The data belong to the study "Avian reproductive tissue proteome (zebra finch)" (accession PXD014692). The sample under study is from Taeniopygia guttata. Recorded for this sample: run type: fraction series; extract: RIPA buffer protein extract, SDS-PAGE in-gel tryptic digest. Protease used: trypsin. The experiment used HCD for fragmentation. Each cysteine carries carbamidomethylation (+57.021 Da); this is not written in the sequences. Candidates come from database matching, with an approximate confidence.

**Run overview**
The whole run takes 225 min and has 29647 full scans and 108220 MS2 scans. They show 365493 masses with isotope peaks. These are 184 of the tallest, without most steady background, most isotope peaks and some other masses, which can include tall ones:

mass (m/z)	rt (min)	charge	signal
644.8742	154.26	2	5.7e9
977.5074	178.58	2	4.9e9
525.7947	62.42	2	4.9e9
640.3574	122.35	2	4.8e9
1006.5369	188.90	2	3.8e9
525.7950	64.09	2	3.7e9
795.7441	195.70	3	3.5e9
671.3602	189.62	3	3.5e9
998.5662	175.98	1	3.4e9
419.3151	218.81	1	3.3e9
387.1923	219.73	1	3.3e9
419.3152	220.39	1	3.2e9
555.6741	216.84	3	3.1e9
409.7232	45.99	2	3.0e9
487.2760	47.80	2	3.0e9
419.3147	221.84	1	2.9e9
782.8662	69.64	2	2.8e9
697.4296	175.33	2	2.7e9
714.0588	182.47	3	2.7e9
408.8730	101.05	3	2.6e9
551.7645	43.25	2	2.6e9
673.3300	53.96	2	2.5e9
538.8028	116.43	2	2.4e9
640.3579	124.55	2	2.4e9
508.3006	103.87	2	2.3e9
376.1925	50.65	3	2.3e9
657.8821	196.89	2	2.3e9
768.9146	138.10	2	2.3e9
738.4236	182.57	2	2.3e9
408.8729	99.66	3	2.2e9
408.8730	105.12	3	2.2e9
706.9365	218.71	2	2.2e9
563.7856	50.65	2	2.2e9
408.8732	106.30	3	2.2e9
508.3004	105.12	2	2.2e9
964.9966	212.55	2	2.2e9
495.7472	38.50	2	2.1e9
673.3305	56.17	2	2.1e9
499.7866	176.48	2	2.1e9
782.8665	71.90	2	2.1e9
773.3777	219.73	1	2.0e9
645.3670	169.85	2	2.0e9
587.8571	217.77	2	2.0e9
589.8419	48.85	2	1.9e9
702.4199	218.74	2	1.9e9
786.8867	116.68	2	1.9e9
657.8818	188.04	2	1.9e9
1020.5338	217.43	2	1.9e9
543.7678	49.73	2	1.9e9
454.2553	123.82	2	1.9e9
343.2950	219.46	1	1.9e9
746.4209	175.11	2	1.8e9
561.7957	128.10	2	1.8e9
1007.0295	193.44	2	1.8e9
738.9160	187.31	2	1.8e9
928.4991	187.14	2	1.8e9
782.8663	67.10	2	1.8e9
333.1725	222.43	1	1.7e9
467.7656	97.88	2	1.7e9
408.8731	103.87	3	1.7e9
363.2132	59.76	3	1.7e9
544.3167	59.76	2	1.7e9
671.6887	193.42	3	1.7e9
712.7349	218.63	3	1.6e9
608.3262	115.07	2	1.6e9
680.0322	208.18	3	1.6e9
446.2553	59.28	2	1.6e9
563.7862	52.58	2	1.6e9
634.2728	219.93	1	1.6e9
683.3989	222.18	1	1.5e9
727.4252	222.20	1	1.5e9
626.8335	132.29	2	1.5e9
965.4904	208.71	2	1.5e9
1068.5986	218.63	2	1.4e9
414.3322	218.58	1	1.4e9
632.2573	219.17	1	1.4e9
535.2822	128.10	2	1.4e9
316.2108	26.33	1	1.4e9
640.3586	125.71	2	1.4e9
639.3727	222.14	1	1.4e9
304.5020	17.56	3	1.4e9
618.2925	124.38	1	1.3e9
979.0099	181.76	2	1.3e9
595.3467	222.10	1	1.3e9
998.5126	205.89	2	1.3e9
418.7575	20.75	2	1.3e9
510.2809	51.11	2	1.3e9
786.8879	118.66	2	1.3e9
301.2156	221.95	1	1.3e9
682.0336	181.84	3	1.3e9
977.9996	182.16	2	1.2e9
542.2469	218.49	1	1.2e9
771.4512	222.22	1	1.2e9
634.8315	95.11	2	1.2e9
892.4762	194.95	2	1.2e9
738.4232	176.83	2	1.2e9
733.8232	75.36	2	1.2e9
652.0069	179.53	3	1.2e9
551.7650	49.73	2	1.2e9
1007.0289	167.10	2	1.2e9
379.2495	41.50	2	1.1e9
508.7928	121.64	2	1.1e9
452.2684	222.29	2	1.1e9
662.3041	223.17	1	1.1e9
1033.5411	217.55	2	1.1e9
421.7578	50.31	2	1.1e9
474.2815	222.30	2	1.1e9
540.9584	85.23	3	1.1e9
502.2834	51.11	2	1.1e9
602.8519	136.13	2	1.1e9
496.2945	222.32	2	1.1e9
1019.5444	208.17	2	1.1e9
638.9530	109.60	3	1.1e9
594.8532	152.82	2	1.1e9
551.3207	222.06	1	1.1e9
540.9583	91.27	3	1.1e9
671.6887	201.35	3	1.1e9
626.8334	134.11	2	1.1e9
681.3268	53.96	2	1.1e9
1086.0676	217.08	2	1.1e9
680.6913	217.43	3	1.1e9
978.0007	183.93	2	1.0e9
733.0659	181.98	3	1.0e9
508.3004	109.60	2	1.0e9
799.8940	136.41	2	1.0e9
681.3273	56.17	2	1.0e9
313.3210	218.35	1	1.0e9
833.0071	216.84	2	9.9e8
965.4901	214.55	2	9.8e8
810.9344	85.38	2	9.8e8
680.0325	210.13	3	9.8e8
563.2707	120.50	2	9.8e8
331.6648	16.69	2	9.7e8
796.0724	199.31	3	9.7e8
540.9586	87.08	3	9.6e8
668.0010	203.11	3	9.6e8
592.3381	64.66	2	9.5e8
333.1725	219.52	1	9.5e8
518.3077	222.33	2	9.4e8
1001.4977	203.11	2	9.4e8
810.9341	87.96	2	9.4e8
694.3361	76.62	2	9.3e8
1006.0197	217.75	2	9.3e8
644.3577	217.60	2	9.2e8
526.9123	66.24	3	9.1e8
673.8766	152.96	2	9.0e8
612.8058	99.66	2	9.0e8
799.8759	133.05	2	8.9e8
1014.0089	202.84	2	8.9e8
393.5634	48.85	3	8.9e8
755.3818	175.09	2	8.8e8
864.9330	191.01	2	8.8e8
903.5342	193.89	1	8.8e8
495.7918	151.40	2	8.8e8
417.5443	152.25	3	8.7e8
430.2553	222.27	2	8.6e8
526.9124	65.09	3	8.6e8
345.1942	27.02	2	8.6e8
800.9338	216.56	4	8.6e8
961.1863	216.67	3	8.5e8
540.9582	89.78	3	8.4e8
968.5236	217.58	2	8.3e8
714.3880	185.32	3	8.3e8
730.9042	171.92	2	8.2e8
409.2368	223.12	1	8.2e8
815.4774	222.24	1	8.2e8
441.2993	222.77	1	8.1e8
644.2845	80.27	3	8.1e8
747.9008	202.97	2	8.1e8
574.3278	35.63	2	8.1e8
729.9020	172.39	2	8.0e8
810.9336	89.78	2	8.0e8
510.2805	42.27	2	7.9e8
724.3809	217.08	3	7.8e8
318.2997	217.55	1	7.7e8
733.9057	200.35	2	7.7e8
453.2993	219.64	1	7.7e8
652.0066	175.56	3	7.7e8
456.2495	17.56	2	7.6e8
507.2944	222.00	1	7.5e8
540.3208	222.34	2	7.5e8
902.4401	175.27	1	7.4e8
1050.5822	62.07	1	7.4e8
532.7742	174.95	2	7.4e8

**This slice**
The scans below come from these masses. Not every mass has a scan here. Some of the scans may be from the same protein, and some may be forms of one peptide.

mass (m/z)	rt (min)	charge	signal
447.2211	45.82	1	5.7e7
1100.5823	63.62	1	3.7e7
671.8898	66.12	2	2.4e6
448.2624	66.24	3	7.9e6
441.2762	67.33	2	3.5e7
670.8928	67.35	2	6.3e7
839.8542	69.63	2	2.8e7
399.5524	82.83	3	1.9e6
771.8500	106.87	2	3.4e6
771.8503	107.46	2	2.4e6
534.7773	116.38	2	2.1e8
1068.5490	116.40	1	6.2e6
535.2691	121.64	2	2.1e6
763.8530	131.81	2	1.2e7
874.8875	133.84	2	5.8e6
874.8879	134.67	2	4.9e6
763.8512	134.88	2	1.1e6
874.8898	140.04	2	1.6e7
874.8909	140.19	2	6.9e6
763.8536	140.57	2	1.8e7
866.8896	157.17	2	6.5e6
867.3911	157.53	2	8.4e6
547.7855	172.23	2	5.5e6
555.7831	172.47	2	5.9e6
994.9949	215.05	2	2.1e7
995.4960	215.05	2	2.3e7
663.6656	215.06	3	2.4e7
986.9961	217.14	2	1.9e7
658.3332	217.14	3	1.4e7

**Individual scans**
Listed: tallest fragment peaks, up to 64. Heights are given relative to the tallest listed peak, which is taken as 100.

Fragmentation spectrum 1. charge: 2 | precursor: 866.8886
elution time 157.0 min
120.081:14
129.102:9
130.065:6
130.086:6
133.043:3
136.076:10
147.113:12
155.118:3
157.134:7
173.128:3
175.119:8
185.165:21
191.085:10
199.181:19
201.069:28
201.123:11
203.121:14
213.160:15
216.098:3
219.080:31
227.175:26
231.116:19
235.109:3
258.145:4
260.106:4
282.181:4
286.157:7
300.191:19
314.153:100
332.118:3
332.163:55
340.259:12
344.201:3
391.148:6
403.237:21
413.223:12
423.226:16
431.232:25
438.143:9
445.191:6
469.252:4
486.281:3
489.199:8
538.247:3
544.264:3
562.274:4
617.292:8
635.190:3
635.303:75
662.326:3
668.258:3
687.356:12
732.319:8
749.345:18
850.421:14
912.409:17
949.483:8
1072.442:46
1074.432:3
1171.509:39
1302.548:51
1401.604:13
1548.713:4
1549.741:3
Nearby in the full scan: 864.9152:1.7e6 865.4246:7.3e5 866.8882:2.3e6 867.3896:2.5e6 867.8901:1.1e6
Explained peaks: F immonium (120.081), y1-H2O (129.102), y1-NH3 (130.086), C(cam) immonium (133.043), Y immonium (136.076), y1 (147.113), internal-SL-CO (173.128), internal-LV-CO (185.165), a2 (191.085), b2-H2O (201.069), internal-SL (201.123), internal-VM-CO (203.121), internal-LV (213.160), b2 (219.080), internal-VM (231.116), y2-H2O (258.145), internal-VC (260.106), internal-SLV-H2O (282.181), internal-SLV (300.191), b3-H2O (314.153), b3 (332.163), internal-LVM (344.201), internal-MVC (391.148), a4 (403.237), b4-H2O (413.223), y3 (423.226), b4 (431.232), internal-CYN (438.143), internal-PDFE (489.199), y4 (538.247), b5-H2O (544.264), b5 (562.274), y5-H2O (617.292), y5 (635.303), y6-NH3 (732.319), y6 (749.345), y7 (912.409), y8 (1072.442), y9 (1171.509), y10 (1302.548)
ID: MSLVMVCYNPDFEK
Posterior probability: 0.99
Alternative assignments: none found
From: Glutathione S-transferase (LOC115490595, A0A674G974)

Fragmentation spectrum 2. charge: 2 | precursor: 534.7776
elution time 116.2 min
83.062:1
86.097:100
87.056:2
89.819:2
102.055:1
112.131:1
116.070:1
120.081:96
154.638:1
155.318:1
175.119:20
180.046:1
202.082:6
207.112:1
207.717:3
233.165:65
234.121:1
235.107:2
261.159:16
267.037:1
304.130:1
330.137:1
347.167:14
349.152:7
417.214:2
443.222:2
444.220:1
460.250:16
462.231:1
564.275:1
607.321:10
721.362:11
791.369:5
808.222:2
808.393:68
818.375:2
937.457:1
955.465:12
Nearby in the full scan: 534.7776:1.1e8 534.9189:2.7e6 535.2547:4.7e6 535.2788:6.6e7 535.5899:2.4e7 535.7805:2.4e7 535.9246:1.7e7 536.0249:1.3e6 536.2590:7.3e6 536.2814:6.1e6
Explained peaks: L/I immonium (86.097), N immonium (87.056), F immonium (120.081), y1 (175.119), internal-SN (202.082), internal-FS-CO (207.112), a2 (233.165), internal-FS (235.107), b2 (261.159), y3-NH3 (330.137), y3 (347.167), internal-FSN (349.152), y4-NH3 (443.222), b4-H2O (444.220), y4 (460.250), b4 (462.231), y5 (607.321), y6 (721.362), y7-NH3 (791.369), y7 (808.393), y8-H2O (937.457), y8 (955.465)
ID: LFSNFLGDR
Posterior probability: 0.99
Alternative assignments: none found
From: Glutathione S-transferase (LOC115490595, A0A674G974)

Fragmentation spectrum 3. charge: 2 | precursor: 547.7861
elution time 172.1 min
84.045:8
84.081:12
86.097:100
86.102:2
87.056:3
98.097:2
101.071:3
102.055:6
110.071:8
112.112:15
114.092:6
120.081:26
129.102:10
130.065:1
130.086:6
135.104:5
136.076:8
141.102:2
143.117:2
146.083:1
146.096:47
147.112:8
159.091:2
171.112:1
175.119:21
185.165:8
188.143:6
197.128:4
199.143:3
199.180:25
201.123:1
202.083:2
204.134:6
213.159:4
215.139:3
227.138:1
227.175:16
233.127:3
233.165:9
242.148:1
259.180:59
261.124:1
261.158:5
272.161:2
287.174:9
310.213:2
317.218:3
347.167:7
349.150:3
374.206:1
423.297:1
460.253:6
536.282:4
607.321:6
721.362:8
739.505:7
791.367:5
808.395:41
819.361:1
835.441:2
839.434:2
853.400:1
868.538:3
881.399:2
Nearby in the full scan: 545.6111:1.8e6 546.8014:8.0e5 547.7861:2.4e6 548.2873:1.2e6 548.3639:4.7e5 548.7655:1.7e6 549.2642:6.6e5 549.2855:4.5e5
Relative to scan 2, this peptide measures about 26.02 Da heavier. Shared peaks include that scan's y1, y3, y4, y5, y6 and y7. Shifted by that mass: that scan's b2 to 287.174.
Explained peaks: L/I immonium (86.097), N immonium (87.056), a1 (112.112), F immonium (120.081), internal-LG-CO (143.117), internal-LG (171.112), y1 (175.119), internal-SN (202.083), internal-FL-CO (233.165), a2 (259.180), internal-FL (261.158), b2 (287.174), y3 (347.167), internal-FSN (349.150), b3 (374.206), y4 (460.253), y5 (607.321), y6 (721.362), y7-NH3 (791.367), y7 (808.395)
ID: (+26.02)-LFSNFLGDR
Posterior probability: 0.85
Alternative assignments: none found
From: Glutathione S-transferase (LOC115490595, A0A674G974)

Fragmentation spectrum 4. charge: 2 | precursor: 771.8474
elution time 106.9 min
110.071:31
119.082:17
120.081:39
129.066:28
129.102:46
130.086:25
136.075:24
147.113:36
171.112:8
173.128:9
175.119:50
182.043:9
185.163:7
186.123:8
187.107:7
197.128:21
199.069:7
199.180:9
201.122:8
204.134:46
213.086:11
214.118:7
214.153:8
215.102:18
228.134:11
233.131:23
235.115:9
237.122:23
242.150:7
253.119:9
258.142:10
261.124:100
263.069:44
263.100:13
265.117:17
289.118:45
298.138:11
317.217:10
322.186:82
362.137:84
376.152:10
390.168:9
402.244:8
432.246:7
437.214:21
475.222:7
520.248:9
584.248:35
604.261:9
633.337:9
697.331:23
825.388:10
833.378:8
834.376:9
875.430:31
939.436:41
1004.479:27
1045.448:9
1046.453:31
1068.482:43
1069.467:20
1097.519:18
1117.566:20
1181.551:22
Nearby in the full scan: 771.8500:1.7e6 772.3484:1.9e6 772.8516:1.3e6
Explained peaks: F immonium (120.081), y1 (175.119), a2 (187.107), b2 (215.102), b3-CH4SO (298.138), y2 (322.186), b3 (362.137), internal-DM(+15.99)L (376.152), internal-M(+15.99)LE (390.168), y3 (437.214), b4 (475.222), y4-CH4SO (520.248), y4 (584.248), b5 (604.261), y5-CH4SO (633.337), y5 (697.331), y6 (825.388), y7-CH4SO (875.430), y7 (939.436), y8-CH4SO (1004.479), y8 (1068.482), y9-CH4SO (1117.566), y9 (1181.551)
ID: VDM(+15.99)LENQIM(+15.99)DFR
Posterior probability: 0.99
Alternative assignments: none found
From: Glutathione S-transferase (LOC115490595, A0A674G974)

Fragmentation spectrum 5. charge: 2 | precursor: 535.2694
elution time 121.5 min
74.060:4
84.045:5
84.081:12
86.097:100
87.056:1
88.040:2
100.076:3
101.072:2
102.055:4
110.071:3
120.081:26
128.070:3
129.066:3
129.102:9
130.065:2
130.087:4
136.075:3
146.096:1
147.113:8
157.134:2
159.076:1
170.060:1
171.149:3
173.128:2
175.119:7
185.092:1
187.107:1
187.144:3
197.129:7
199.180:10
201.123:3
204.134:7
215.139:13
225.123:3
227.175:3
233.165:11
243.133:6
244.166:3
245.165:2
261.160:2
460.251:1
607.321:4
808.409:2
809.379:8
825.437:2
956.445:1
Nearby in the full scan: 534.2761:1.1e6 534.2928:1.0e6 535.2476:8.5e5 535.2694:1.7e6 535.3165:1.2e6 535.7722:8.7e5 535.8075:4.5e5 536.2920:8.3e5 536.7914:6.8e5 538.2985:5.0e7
Compared with scan 2, this peptide measures about 0.98 Da heavier. Shared peaks include that scan's b2, y1, y4 and y5. Shifted by that mass: scan 2's y7 to 809.379, y8 to 956.445.
Explained peaks: L/I immonium (86.097), D immonium (88.040), F immonium (120.081), y1 (175.119), a2 (233.165), b2 (261.160), y4 (460.251), y5 (607.321), y7 (809.379), y8 (956.445)
ID: LFSN(+0.98)FLGDR
Posterior probability: 0.60
Alternative assignments: none found
From: Glutathione S-transferase (LOC115490595, A0A674G974), if the peptide is right

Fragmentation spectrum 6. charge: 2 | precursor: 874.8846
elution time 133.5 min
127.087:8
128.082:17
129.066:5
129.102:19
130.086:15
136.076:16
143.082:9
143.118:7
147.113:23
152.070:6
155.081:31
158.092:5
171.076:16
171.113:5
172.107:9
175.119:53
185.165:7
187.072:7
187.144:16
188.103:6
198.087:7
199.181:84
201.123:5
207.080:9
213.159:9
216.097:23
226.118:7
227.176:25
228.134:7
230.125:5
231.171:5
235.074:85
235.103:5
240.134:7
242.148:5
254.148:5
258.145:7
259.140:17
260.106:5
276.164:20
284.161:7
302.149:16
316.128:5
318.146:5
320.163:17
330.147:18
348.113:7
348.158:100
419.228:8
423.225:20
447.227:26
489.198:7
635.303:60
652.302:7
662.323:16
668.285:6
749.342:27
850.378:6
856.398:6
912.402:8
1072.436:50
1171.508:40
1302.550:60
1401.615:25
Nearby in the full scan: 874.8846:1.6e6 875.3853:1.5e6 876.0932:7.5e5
Against scan 1, this peptide measures about 15.99 Da heavier. Recurring here: scan 1's y1, y3, y5, y6, y7, y8, y9 and y10. Moved by the same mass: that scan's b2 to 235.074, b3 to 348.158, b4 to 447.227.
Explained peaks: y1-H2O (129.102), y1-NH3 (130.086), Y immonium (136.076), y1 (147.113), b2-CH4SO (171.076), internal-LV-CO (185.165), internal-SL (201.123), a2 (207.080), internal-LV (213.159), b2 (235.074), y2-H2O (258.145), internal-VC (260.106), b3-CH4SO (284.161), a3 (320.163), b3-H2O (330.147), b3 (348.158), a4 (419.228), y3 (423.225), b4 (447.227), internal-PDFE (489.198), y5 (635.303), y6 (749.342), y7 (912.402), y8 (1072.436), y9 (1171.508), y10 (1302.550), y11 (1401.615)
ID: M(+15.99)SLVMVCYNPDFEK
Posterior probability: 0.99
Alternative assignments: none found
From: Glutathione S-transferase (LOC115490595, A0A674G974)

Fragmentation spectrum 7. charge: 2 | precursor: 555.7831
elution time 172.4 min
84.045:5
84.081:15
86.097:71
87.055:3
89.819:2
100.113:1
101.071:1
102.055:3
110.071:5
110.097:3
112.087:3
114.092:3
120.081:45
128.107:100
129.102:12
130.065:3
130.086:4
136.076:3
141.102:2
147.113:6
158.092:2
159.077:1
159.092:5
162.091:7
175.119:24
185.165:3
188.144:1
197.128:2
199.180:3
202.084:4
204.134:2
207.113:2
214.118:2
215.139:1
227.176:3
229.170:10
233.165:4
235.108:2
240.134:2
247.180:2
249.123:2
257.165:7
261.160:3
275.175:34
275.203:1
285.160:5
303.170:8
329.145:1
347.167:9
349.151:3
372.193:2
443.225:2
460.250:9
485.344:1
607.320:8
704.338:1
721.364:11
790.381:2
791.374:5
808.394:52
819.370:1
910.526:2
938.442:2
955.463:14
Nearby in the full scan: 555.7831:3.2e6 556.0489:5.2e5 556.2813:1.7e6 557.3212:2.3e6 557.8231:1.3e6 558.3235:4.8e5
Against scan 2, the neutral mass is about 42.01 Da heavier. Shared peaks include scan 2's y1, y3, y4, y5, y6, y7 and y8. Shifted by that mass: scan 2's b2 to 303.170.
Explained peaks: L/I immonium (86.097), N immonium (87.055), R-NH3 immonium (112.087), F immonium (120.081), a1 (128.107), y1-NH3 (158.092), y1 (175.119), internal-SN (202.084), internal-FS-CO (207.113), internal-FL-CO (233.165), internal-FS (235.108), internal-FL (261.160), a2 (275.175), b2-H2O (285.160), b2 (303.170), y3 (347.167), internal-FSN (349.151), b3-H2O (372.193), y4-NH3 (443.225), y4 (460.250), y5 (607.320), y6-NH3 (704.338), y6 (721.364), y7-H2O (790.381), y7-NH3 (791.374), y7 (808.394), y8-NH3 (938.442), y8 (955.463)
ID: (+42.01)-LFSNFLGDR
Posterior probability: 0.85
Alternative assignments: none found
From: Glutathione S-transferase (LOC115490595, A0A674G974)

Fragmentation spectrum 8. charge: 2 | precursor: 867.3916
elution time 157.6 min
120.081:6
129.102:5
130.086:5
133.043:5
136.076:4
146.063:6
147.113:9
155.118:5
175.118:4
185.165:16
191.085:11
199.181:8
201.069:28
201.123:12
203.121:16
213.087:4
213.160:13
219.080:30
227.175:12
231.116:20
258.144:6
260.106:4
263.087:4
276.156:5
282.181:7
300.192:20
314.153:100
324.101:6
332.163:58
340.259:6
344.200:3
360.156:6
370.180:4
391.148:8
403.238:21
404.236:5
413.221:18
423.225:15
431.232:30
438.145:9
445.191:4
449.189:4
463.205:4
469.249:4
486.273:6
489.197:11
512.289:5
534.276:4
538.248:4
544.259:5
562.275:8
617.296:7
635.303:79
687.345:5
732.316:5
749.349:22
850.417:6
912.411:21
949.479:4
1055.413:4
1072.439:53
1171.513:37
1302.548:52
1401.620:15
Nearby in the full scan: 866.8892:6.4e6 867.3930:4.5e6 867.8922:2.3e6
Explained peaks: F immonium (120.081), y1-H2O (129.102), y1-NH3 (130.086), C(cam) immonium (133.043), Y immonium (136.076), y1 (147.113), internal-LV-CO (185.165), a2 (191.085), b2-H2O (201.069), internal-SL (201.123), internal-VM-CO (203.121), internal-PD (213.087), internal-LV (213.160), b2 (219.080), internal-VM (231.116), y2-H2O (258.144), internal-VC (260.106), y2 (276.156), internal-SLV-H2O (282.181), internal-SLV (300.192), b3-H2O (314.153), internal-CY (324.101), b3 (332.163), internal-LVM (344.200), internal-PDF (360.156), internal-MVC (391.148), a4 (403.238), b4-H2O (413.221), y3 (423.225), b4 (431.232), internal-CYN (438.145), internal-PDFE (489.197), a5 (534.276), y4 (538.248), b5-H2O (544.259), b5 (562.275), y5-H2O (617.296), y5 (635.303), y6-NH3 (732.316), y6 (749.349), y7 (912.411), y8-NH3 (1055.413), y8 (1072.439), y9 (1171.513), y10 (1302.548), y11 (1401.620)
ID: MSLVMVCYNPDFEK as its M+1 isotope
Posterior probability: 0.99
Alternative assignments: none found
From: Glutathione S-transferase (LOC115490595, A0A674G974)

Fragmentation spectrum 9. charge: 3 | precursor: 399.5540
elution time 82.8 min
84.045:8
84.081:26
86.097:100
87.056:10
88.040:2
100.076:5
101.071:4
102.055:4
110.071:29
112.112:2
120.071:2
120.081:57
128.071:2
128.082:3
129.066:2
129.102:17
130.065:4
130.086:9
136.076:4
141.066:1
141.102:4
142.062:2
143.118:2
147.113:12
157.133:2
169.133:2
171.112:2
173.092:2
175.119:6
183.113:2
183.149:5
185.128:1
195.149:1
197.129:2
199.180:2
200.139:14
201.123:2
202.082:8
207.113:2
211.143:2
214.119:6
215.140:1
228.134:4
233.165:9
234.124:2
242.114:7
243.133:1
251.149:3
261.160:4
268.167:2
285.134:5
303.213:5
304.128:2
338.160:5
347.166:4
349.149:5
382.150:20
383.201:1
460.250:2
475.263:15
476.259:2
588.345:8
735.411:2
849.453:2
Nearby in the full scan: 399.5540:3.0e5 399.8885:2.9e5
Against scan 2, this peptide measures about 128.10 Da heavier. The peaks in common include that scan's b2. Moved by the same mass: that scan's y1 to 303.213 (y2 here), y3 to 475.263 (y4 here), y4 to 588.345 (y5 here), y5 to 735.411 (y6 here), y6 to 849.453 (y7 here).
Explained peaks: K-NH3 immonium (84.081), L/I immonium (86.097), N immonium (87.056), D immonium (88.040), F immonium (120.081), y1-H2O (129.102), y1-NH3 (130.086), internal-LG-CO (143.118), y1 (147.113), internal-LG (171.112), internal-SN (202.082), a2 (233.165), b2 (261.160), y2 (303.213), internal-FSN (349.149), y4 (475.263), y5 (588.345), y6 (735.411), y7 (849.453)
ID: LFSNFLGDRK
Posterior probability: 0.90
Alternative assignments: none found
From: Glutathione S-transferase (LOC115490595, A0A674G974)

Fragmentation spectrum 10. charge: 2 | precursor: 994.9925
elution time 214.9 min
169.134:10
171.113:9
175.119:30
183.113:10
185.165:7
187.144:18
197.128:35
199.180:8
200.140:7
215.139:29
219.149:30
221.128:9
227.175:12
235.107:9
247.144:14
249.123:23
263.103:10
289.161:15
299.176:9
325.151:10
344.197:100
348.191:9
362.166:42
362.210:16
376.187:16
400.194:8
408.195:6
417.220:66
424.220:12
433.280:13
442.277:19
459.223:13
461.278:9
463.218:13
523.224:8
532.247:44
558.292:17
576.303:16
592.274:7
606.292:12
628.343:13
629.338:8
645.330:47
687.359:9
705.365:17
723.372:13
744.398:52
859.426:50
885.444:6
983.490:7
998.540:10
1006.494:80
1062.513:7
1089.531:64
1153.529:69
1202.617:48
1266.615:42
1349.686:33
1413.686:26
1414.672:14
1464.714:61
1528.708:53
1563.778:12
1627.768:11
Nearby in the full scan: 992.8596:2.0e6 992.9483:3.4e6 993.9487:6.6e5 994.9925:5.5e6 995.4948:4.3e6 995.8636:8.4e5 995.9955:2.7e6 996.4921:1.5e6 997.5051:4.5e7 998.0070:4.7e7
Explained peaks: y1 (175.119), a2 (187.144), b2-H2O (197.128), b2 (215.139), internal-FV-CO (219.149), internal-TF-CO (221.128), internal-DF-CO (235.107), internal-FV (247.144), internal-TF (249.123), internal-DF (263.103), y2 (289.161), b3-H2O (344.197), internal-TFV (348.191), b3 (362.210), internal-DFL (376.187), y3-NH3 (400.194), internal-FLM(+15.99) (408.195), y3 (417.220), a4 (433.280), b4 (461.278), internal-TFVD (463.218), internal-DFLM(+15.99) (523.224), y4 (532.247), b5-H2O (558.292), b5 (576.303), y5 (645.330), b6-H2O (705.365), b6 (723.372), y6 (744.398), y7 (859.426), b8 (983.490), y8 (1006.494), y9-CH4SO (1089.531), y9 (1153.529), y10-CH4SO (1202.617), y10 (1266.615), y11-CH4SO (1349.686), y11 (1413.686), y12-CH4SO (1464.714), y12 (1528.708), y13-CH4SO (1563.778), y13 (1627.768)
ID: LTFVDFLM(+15.99)FDVLDQNR
Posterior probability: 0.99
Alternative assignments: none found
From: Glutathione S-transferase (LOC115490595, A0A674G974)

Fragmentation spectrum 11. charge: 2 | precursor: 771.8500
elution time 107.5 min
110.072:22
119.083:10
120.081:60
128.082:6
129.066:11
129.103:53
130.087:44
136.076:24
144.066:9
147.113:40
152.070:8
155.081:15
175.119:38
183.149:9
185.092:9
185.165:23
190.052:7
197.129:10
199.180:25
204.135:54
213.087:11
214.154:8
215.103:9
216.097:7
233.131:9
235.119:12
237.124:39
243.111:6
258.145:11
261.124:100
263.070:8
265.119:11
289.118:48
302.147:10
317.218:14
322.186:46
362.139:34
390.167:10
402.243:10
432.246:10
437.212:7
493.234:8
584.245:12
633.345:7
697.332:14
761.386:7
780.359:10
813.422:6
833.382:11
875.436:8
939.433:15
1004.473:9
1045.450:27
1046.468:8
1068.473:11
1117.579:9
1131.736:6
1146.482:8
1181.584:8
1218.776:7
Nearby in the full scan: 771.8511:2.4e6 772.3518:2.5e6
Same precursor as scan 4. The peaks in common include that scan's b3, y1, y2, y3, y4, y5, y7 and y8.
Explained peaks: F immonium (120.081), y1 (175.119), b2 (215.103), y2 (322.186), b3 (362.139), internal-M(+15.99)LE (390.167), y3 (437.212), y4 (584.245), y5 (697.332), y7-CH4SO (875.436), y7 (939.433), y8-CH4SO (1004.473), y8 (1068.473)
ID: VDM(+15.99)LENQIM(+15.99)DFR
Posterior probability: 0.99
Alternative assignments: none found
From: Glutathione S-transferase (LOC115490595, A0A674G974)

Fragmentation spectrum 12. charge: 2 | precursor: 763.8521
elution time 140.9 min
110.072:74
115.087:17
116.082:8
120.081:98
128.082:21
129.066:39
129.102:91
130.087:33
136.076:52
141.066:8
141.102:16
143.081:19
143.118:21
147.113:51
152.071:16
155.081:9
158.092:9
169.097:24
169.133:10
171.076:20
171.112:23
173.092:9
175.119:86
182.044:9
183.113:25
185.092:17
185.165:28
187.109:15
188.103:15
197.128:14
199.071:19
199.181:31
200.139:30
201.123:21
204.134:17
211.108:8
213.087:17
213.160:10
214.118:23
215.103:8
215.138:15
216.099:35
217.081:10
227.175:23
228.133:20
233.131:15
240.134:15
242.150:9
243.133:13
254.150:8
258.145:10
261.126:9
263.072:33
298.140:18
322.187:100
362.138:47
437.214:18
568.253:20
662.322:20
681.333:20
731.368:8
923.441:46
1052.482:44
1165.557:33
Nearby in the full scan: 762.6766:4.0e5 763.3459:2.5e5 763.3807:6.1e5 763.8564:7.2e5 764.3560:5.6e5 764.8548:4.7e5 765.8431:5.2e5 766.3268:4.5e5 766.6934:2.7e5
Compared with scan 4, this peptide measures about 15.99 Da lighter. Recurring here: scan 4's b2, b3, y1, y2 and y3. Shifted by that mass: that scan's y4 to 568.253, y5 to 681.333, y7 to 923.441, y8 to 1052.482, y9 to 1165.557.
Explained peaks: F immonium (120.081), y1-NH3 (158.092), y1 (175.119), a2 (187.109), b2 (215.103), b3-CH4SO (298.140), y2 (322.187), b3 (362.138), y3 (437.214), y4 (568.253), y5 (681.333), y7 (923.441), y8 (1052.482), y9 (1165.557)
ID: VDM(+15.99)LENQIMDFR
Posterior probability: 0.99
Alternative assignments: none found
From: Glutathione S-transferase (LOC115490595, A0A674G974)

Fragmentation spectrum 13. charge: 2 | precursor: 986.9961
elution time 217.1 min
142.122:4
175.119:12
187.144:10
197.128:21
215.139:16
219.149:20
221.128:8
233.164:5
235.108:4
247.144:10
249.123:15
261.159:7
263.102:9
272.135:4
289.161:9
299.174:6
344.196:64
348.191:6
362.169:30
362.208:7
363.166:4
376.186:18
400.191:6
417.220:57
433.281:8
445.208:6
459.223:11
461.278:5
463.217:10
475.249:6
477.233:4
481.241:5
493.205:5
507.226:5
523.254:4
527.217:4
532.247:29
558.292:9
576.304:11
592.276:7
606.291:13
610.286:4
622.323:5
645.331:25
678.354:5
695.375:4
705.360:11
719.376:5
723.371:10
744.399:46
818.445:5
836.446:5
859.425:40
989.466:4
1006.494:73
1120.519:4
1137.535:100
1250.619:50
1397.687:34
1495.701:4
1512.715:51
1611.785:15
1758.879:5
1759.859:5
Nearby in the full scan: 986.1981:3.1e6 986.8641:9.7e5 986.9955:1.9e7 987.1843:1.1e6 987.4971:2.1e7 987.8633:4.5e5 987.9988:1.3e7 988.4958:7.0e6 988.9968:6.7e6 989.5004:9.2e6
Against scan 10, the neutral mass is about 15.99 Da lighter. The peaks in common include scan 10's y1, y2, y3, y4, y5, y6, y7 and y8. Moved by the same mass: scan 10's y9 to 1137.535, y10 to 1250.619, y11 to 1397.687, y12 to 1512.715, y13 to 1611.785.
Explained peaks: y1 (175.119), a2 (187.144), b2-H2O (197.128), b2 (215.139), internal-FV-CO (219.149), internal-TF-CO (221.128), internal-FL-CO (233.164), internal-DF-CO (235.108), internal-FV (247.144), internal-TF (249.123), internal-FL (261.159), internal-DF (263.102), y2-NH3 (272.135), y2 (289.161), b3-H2O (344.196), internal-TFV (348.191), internal-FVD (362.169), b3 (362.208), internal-DFL (376.186), y3-NH3 (400.191), y3 (417.220), a4 (433.281), b4 (461.278), internal-TFVD (463.217), internal-DFLM (507.226), y4 (532.247), b5-H2O (558.292), b5 (576.304), y5 (645.331), a6 (695.375), b6-H2O (705.360), b6 (723.371), y6 (744.399), b7-H2O (818.445), y7 (859.425), y8-NH3 (989.466), y8 (1006.494), y9 (1137.535), y10 (1250.619), y11 (1397.687), y12-NH3 (1495.701), y12 (1512.715), y13 (1611.785)
ID: LTFVDFLMFDVLDQNR
Posterior probability: 0.99
Alternative assignments: none found
From: Glutathione S-transferase (LOC115490595, A0A674G974)

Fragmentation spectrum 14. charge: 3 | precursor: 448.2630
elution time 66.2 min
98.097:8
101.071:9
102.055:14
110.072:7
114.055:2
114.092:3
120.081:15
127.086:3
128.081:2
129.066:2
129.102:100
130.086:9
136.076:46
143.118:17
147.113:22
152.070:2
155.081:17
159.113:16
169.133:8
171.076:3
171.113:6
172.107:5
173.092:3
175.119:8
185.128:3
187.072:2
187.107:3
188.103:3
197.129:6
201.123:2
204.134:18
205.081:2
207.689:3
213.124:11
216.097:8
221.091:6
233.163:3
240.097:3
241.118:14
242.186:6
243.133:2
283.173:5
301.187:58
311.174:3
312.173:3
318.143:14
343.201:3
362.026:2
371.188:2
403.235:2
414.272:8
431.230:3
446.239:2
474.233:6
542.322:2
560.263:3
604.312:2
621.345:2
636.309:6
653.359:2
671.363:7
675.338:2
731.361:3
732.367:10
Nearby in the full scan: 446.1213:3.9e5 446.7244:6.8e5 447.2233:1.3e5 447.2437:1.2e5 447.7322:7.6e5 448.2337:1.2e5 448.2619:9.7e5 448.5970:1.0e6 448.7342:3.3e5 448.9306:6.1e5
Explained peaks: Q immonium (101.071), E immonium (102.055), y1-H2O (129.102), y1-NH3 (130.086), Y immonium (136.076), y1 (147.113), y2-NH3 (187.107), y2 (204.134), b2 (242.186), y3 (301.187), internal-PGY (318.143), y4 (414.272), internal-PGYL (431.230), internal-KPGY (446.239), y6-H2O (653.359)
ID: LKPGYLEQLPGK
Posterior probability: 0.99
Alternative assignments: none found
From: Glutathione S-transferase (LOC115490595, A0A674G974)

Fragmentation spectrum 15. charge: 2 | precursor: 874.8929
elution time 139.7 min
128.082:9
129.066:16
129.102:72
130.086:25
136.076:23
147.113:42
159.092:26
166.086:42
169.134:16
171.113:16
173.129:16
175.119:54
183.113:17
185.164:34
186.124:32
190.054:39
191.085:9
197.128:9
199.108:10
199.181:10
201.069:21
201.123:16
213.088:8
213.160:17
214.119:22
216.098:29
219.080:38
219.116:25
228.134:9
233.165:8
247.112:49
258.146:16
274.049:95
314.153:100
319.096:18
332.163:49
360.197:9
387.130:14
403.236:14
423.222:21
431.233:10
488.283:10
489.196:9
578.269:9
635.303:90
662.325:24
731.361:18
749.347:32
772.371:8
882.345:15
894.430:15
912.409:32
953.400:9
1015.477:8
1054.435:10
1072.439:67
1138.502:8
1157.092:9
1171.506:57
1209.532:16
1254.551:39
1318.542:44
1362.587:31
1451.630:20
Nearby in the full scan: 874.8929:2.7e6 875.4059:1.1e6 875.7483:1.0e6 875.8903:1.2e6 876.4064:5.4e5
Same precursor as scan 6, but 6 min later. A modification may sit on another residue here, which would move the fragments between the two sites. The peaks in common include scan 6's y1, y3, y5, y6, y7, y8 and y9.
Explained peaks: y1-H2O (129.102), y1-NH3 (130.086), Y immonium (136.076), y1 (147.113), internal-SL-CO (173.129), internal-SL-H2O (183.113), internal-LV-CO (185.164), a2 (191.085), b2-H2O (201.069), internal-SL (201.123), internal-PD (213.088), internal-LV (213.160), b2 (219.080), internal-VM(+15.99)-CO (219.116), internal-VM(+15.99) (247.112), y2-H2O (258.146), b3-H2O (314.153), b3 (332.163), internal-LVM(+15.99) (360.197), a4 (403.236), y3 (423.222), b4 (431.233), internal-PDFE (489.196), b5 (578.269), y5 (635.303), y6 (749.347), y7 (912.409), y8-H2O (1054.435), y8 (1072.439), y9 (1171.506), y10-CH4SO (1254.551), y10 (1318.542)
ID: MSLVM(+15.99)VCYNPDFEK
Posterior probability: 0.99
Alternative assignments: none found
From: Glutathione S-transferase (LOC115490595, A0A674G974)

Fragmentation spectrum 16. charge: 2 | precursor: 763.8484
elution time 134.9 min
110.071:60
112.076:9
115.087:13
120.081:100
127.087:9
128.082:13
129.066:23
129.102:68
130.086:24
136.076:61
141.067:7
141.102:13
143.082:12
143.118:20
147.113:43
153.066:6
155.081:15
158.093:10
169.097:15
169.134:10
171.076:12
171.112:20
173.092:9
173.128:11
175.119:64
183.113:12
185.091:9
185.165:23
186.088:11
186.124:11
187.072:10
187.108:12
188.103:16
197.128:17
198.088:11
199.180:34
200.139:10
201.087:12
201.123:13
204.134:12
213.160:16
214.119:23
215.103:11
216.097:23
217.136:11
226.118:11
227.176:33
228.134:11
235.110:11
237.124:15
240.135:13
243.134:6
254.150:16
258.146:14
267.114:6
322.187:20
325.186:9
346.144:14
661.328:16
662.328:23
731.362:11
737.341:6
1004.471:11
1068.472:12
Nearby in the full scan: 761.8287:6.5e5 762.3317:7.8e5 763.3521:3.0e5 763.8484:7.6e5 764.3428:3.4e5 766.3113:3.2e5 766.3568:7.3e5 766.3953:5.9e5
The same precursor as scan 12, but 6 min earlier. A modification may sit on another residue here, which would move the fragments between the two sites. Recurring here: that scan's b2, y1 and y2.
Explained peaks: F immonium (120.081), y1-NH3 (158.093), y1 (175.119), a2 (187.108), b2 (215.103), y2 (322.187), b3 (346.144), y8 (1068.472)
ID: VDMLENQIM(+15.99)DFR
Posterior probability: 0.90
Alternative assignments: none found
From: Glutathione S-transferase (LOC115490595, A0A674G974)

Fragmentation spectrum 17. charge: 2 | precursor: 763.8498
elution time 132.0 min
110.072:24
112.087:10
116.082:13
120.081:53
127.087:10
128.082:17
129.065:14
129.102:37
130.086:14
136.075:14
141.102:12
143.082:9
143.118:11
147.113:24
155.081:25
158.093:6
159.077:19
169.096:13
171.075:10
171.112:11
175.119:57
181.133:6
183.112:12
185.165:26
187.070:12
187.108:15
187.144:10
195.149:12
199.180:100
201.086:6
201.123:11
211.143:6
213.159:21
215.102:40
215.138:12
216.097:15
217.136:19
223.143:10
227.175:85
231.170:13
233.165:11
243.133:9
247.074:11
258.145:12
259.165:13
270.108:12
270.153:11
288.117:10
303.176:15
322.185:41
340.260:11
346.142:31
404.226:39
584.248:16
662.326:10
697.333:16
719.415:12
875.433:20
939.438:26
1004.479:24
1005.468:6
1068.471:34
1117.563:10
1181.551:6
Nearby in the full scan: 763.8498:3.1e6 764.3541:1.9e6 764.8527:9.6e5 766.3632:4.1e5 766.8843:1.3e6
The same precursor as scan 16, but 3 min earlier. The peaks in common include scan 16's b2, b3, y1, y2 and y8.
Explained peaks: R-NH3 immonium (112.087), F immonium (120.081), y1-NH3 (158.093), y1 (175.119), a2 (187.108), b2 (215.102), y2 (322.185), b3 (346.142), y4 (584.248), y5 (697.333), y7-CH4SO (875.433), y7 (939.438), y8-CH4SO (1004.479), y8 (1068.471), y9-CH4SO (1117.563), y9 (1181.551)
ID: VDMLENQIM(+15.99)DFR
Posterior probability: 0.99
Alternative assignments: none found
From: Glutathione S-transferase (LOC115490595, A0A674G974)

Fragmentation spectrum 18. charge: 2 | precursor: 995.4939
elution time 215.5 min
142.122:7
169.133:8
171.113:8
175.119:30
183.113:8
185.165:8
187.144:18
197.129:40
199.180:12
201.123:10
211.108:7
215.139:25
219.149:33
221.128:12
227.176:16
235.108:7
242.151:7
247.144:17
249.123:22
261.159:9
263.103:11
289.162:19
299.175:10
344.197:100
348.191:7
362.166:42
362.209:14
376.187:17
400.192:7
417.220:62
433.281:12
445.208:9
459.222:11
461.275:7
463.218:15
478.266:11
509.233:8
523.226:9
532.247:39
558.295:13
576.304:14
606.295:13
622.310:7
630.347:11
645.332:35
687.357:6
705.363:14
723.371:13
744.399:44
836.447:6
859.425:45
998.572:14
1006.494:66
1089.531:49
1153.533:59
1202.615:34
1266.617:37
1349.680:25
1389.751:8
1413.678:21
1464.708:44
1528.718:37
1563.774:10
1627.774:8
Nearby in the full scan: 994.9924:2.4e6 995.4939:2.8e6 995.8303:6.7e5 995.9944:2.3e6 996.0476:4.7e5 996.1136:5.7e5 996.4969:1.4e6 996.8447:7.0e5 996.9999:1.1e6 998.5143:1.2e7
Explained peaks: y1 (175.119), a2 (187.144), b2-H2O (197.129), b2 (215.139), internal-FV-CO (219.149), internal-TF-CO (221.128), internal-DF-CO (235.108), internal-FV (247.144), internal-TF (249.123), internal-FL (261.159), internal-DF (263.103), y2 (289.162), b3-H2O (344.197), internal-TFV (348.191), b3 (362.209), internal-DFL (376.187), y3-NH3 (400.192), y3 (417.220), a4 (433.281), b4 (461.275), internal-TFVD (463.218), internal-DFLM(+15.99) (523.226), y4 (532.247), b5-H2O (558.295), b5 (576.304), y5 (645.332), b6-H2O (705.363), b6 (723.371), y6 (744.399), b7 (836.447), y7 (859.425), y8 (1006.494), y9-CH4SO (1089.531), y9 (1153.533), y10-CH4SO (1202.615), y10 (1266.617), y11-CH4SO (1349.680), y11 (1413.678), y12-CH4SO (1464.708), y12 (1528.718), y13-CH4SO (1563.774), y13 (1627.774)
ID: LTFVDFLM(+15.99)FDVLDQNR as its M+1 isotope
Posterior probability: 0.99
Alternative assignments: none found
From: Glutathione S-transferase (LOC115490595, A0A674G974)

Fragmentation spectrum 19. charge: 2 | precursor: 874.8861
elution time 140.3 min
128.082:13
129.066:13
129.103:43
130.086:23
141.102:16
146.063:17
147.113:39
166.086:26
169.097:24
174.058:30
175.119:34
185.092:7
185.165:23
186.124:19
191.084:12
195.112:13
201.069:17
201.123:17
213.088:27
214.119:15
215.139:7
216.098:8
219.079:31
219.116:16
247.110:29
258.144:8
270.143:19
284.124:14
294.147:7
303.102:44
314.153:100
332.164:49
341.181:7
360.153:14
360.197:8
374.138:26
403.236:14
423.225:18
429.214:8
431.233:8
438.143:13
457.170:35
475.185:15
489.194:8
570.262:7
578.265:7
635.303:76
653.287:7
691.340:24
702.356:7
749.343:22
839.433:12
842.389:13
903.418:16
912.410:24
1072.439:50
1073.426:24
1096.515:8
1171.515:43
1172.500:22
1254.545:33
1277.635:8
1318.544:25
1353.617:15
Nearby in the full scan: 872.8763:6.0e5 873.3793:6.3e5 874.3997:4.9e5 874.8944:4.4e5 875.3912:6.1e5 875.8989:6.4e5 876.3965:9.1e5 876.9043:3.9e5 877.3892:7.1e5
Same precursor as scan 6, but 7 min later. A modification may sit on another residue here, which would move the fragments between the two sites. Shared peaks include scan 6's y1, y3, y5, y6, y7, y8 and y9.
Explained peaks: y1-H2O (129.103), y1-NH3 (130.086), y1 (147.113), internal-PD-CO (185.092), a2 (191.084), b2-H2O (201.069), internal-SL (201.123), internal-PD (213.088), b2 (219.079), internal-VM(+15.99)-CO (219.116), internal-VM(+15.99) (247.110), y2-H2O (258.144), b3-H2O (314.153), b3 (332.164), internal-PDF (360.153), internal-LVM(+15.99) (360.197), a4 (403.236), y3 (423.225), b4 (431.233), internal-CYN (438.143), internal-PDFE (489.194), b5 (578.265), y5 (635.303), y6 (749.343), y7 (912.410), y8 (1072.439), y9 (1171.515), y10-CH4SO (1254.545), y10 (1318.544), y11-CH4SO (1353.617)
ID: MSLVM(+15.99)VCYNPDFEK
Posterior probability: 0.99
Alternative assignments: none found
From: Glutathione S-transferase (LOC115490595, A0A674G974)

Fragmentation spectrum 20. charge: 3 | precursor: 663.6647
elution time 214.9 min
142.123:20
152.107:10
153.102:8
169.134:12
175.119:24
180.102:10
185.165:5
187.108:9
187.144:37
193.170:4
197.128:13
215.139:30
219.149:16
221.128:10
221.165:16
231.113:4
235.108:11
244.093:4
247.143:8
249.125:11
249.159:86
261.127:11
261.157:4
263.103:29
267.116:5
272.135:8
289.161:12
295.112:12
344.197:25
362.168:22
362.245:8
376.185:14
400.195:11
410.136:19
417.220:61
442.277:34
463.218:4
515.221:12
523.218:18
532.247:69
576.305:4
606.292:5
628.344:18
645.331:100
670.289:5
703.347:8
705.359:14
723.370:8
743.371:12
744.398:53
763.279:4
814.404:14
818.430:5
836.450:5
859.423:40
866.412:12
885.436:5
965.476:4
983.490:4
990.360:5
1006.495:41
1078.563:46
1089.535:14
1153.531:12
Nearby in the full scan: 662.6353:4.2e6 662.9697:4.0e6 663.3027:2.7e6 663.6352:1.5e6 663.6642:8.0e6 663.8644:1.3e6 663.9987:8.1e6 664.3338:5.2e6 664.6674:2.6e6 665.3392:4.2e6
Same neutral mass as scan 10, in a different charge state and at about the same time. Recurring here: that scan's y2, y3, y4, y5, y6, y7, y8 and y9.
Explained peaks: y1 (175.119), a2 (187.144), b2-H2O (197.128), b2 (215.139), internal-FV-CO (219.149), internal-TF-CO (221.128), internal-TF-H2O (231.113), internal-DF-CO (235.108), internal-DQ (244.093), internal-FV (247.143), internal-TF (249.125), internal-LM(+15.99) (261.127), internal-FL (261.157), internal-DF (263.103), internal-M(+15.99)F-CO (267.116), y2-NH3 (272.135), y2 (289.161), internal-M(+15.99)F (295.112), b3-H2O (344.197), internal-FVD (362.168), internal-DFL (376.185), y3-NH3 (400.195), internal-M(+15.99)FD (410.136), y3 (417.220), internal-TFVD (463.218), y4-NH3 (515.221), internal-DFLM(+15.99) (523.218), y4 (532.247), b5 (576.305), y5 (645.331), b6-H2O (705.359), b6 (723.370), y6 (744.398), b7 (836.450), y7 (859.423), b8-H2O (965.476), b8 (983.490), y8 (1006.495), y9-CH4SO (1089.535), y9 (1153.531)
ID: LTFVDFLM(+15.99)FDVLDQNR
Posterior probability: 0.99
Alternative assignments: none found
From: Glutathione S-transferase (LOC115490595, A0A674G974)

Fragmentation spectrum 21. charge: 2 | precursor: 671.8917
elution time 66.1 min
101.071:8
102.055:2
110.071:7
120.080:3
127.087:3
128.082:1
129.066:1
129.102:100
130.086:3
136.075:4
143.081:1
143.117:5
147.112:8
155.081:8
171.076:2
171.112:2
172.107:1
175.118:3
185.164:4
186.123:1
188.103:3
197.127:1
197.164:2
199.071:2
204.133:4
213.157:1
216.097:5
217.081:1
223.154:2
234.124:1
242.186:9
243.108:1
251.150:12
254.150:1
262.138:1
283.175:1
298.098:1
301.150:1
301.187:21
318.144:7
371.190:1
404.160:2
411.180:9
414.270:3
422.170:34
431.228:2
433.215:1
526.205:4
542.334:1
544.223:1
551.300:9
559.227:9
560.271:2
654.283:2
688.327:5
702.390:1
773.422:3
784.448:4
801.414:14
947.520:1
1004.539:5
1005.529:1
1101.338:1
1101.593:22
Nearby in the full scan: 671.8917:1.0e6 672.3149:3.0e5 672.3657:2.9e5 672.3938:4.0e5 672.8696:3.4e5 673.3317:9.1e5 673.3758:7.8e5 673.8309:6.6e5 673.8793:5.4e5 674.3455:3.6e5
The same neutral mass as scan 14, at another charge and at about the same time. Shared peaks include that scan's b2, y1, y2, y3 and y4.
Explained peaks: Q immonium (101.071), E immonium (102.055), y1-H2O (129.102), y1-NH3 (130.086), Y immonium (136.075), y1 (147.112), y2-H2O (186.123), y2 (204.133), b2 (242.186), y3-H2O (283.175), y3 (301.187), internal-PGY (318.144), internal-LEQ (371.190), y4 (414.270), internal-PGYL (431.228), y5 (542.334), y10++ (551.300), internal-PGYLE (560.271), internal-PGYLEQ (688.327), y7 (784.448), y8 (947.520), y9 (1004.539), y10 (1101.593)
ID: LKPGYLEQLPGK
Posterior probability: 0.99
Alternative assignments: none found
From: Glutathione S-transferase (LOC115490595, A0A674G974)

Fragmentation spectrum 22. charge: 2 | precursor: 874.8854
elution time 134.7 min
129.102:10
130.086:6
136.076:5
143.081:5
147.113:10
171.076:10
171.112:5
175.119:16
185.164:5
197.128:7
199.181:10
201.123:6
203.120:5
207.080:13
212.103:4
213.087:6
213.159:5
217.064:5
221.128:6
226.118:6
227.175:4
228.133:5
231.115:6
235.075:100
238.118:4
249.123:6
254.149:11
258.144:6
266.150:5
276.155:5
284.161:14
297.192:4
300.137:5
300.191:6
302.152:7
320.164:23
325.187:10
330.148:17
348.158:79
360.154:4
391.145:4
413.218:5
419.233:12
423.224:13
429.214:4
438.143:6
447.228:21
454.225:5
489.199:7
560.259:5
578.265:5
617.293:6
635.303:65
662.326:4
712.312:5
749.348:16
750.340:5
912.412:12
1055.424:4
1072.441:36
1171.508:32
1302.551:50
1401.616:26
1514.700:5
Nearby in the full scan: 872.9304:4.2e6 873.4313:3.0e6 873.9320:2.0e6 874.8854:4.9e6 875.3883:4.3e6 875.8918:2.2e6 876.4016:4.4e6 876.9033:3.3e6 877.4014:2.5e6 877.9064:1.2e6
Same precursor as scan 19, but 6 min earlier. A modification may sit on another residue here, which would move the fragments between the two sites. Shared peaks include that scan's b5, y1, y3, y5, y6, y7, y8 and y9.
Explained peaks: y1-H2O (129.102), y1-NH3 (130.086), Y immonium (136.076), y1 (147.113), b2-CH4SO (171.076), internal-LV-CO (185.164), internal-SL (201.123), internal-VM-CO (203.120), a2 (207.080), internal-NP (212.103), internal-PD (213.087), internal-LV (213.159), b2-H2O (217.064), internal-VM (231.115), b2 (235.075), y2-H2O (258.144), y2 (276.155), b3-CH4SO (284.161), internal-SLV (300.191), a3 (320.164), b3-H2O (330.148), b3 (348.158), internal-PDF (360.154), internal-MVC (391.145), a4 (419.233), y3 (423.224), b4-H2O (429.214), internal-CYN (438.143), b4 (447.228), internal-PDFE (489.199), b5-H2O (560.259), b5 (578.265), y5-H2O (617.293), y5 (635.303), y6 (749.348), y7 (912.412), y8 (1072.441), y9 (1171.508), y10 (1302.551), y11 (1401.616), y12 (1514.700)
ID: M(+15.99)SLVMVCYNPDFEK
Posterior probability: 0.99
Alternative assignments: none found
From: Glutathione S-transferase (LOC115490595, A0A674G974)

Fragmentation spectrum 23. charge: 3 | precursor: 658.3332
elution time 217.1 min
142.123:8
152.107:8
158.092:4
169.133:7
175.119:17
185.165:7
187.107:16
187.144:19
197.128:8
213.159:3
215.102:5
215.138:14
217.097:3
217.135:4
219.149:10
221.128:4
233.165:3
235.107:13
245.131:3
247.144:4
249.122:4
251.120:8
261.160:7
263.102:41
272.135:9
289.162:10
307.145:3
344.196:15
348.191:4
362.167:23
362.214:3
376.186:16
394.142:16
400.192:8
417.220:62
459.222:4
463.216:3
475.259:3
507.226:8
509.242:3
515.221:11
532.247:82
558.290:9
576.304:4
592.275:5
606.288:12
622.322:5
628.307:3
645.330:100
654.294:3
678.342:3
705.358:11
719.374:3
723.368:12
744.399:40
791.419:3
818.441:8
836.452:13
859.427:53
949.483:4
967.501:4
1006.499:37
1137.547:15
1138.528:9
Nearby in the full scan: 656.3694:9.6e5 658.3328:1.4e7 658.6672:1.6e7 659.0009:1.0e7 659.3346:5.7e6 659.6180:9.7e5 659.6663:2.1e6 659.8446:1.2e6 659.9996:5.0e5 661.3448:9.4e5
The same neutral mass as scan 13, at another charge and at about the same time. The peaks in common include that scan's y2, y3, y4, y5, y6, y7, y8 and y9.
Explained peaks: y1-NH3 (158.092), y1 (175.119), internal-VL-CO (185.165), internal-VD-CO (187.107), a2 (187.144), b2-H2O (197.128), internal-VL (213.159), internal-VD (215.102), b2 (215.138), internal-LM-CO (217.135), internal-FV-CO (219.149), internal-TF-CO (221.128), internal-FL-CO (233.165), internal-DF-CO (235.107), internal-LM (245.131), internal-FV (247.144), internal-TF (249.122), internal-FL (261.160), internal-DF (263.102), y2-NH3 (272.135), y2 (289.162), b3-H2O (344.196), internal-TFV (348.191), b3 (362.214), internal-DFL (376.186), internal-MFD (394.142), y3-NH3 (400.192), y3 (417.220), internal-TFVD (463.216), internal-VDFL (475.259), internal-DFLM (507.226), internal-FVDF (509.242), y4-NH3 (515.221), y4 (532.247), b5-H2O (558.290), b5 (576.304), y5-NH3 (628.307), y5 (645.330), b6-H2O (705.358), b6 (723.368), y6 (744.399), b7-H2O (818.441), b7 (836.452), y7 (859.427), b8-H2O (949.483), b8 (967.501), y8 (1006.499), y9 (1137.547)
ID: LTFVDFLMFDVLDQNR
Posterior probability: 0.99
Alternative assignments: none found
From: Glutathione S-transferase (LOC115490595, A0A674G974)

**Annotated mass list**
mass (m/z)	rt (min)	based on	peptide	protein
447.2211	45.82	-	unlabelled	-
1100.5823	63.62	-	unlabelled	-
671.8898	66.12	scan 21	LKPGYLEQLPGK	Glutathione S-transferase (A0A674G974)
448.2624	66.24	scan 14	LKPGYLEQLPGK	Glutathione S-transferase (A0A674G974)
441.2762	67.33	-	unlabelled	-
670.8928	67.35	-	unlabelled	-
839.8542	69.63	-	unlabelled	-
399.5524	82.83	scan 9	LFSNFLGDRK	Glutathione S-transferase (A0A674G974)
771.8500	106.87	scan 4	VDM(+15.99)LENQIM(+15.99)DFR	Glutathione S-transferase (A0A674G974)
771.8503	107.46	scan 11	VDM(+15.99)LENQIM(+15.99)DFR	Glutathione S-transferase (A0A674G974)
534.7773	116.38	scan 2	LFSNFLGDR	Glutathione S-transferase (A0A674G974)
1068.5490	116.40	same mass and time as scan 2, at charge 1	LFSNFLGDR	Glutathione S-transferase (A0A674G974)
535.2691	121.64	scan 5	LFSN(+0.98)FLGDR (uncertain)	Glutathione S-transferase (A0A674G974), if the peptide is right
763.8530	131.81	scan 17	VDMLENQIM(+15.99)DFR	Glutathione S-transferase (A0A674G974)
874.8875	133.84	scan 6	M(+15.99)SLVMVCYNPDFEK	Glutathione S-transferase (A0A674G974)
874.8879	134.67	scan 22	M(+15.99)SLVMVCYNPDFEK	Glutathione S-transferase (A0A674G974)
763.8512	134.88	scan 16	VDMLENQIM(+15.99)DFR	Glutathione S-transferase (A0A674G974)
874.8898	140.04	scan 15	MSLVM(+15.99)VCYNPDFEK	Glutathione S-transferase (A0A674G974)
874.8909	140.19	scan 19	MSLVM(+15.99)VCYNPDFEK	Glutathione S-transferase (A0A674G974)
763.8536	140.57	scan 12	VDM(+15.99)LENQIMDFR	Glutathione S-transferase (A0A674G974)
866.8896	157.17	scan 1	MSLVMVCYNPDFEK	Glutathione S-transferase (A0A674G974)
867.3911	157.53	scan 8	MSLVMVCYNPDFEK as its M+1 isotope	Glutathione S-transferase (A0A674G974)
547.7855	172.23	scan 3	(+26.02)-LFSNFLGDR	Glutathione S-transferase (A0A674G974)
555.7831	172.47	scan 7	(+42.01)-LFSNFLGDR	Glutathione S-transferase (A0A674G974)
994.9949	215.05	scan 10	LTFVDFLM(+15.99)FDVLDQNR	Glutathione S-transferase (A0A674G974)
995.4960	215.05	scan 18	LTFVDFLM(+15.99)FDVLDQNR as its M+1 isotope	Glutathione S-transferase (A0A674G974)
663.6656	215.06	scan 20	LTFVDFLM(+15.99)FDVLDQNR	Glutathione S-transferase (A0A674G974)
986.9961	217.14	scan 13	LTFVDFLMFDVLDQNR	Glutathione S-transferase (A0A674G974)
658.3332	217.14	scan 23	LTFVDFLMFDVLDQNR	Glutathione S-transferase (A0A674G974)

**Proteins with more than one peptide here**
- Scans 1, 2, 3, 4, 6, 7, 8, 9, 10, 11, 12, 13, 14, 15, 16, 17, 18, 19, 20, 21, 22 and 23: 6 peptides of Glutathione S-transferase (LOC115490595, A0A674G974). These scans cover residues 96-133, 136-145 and 152-167 of its 219 residues. Scan 5 may belong here too.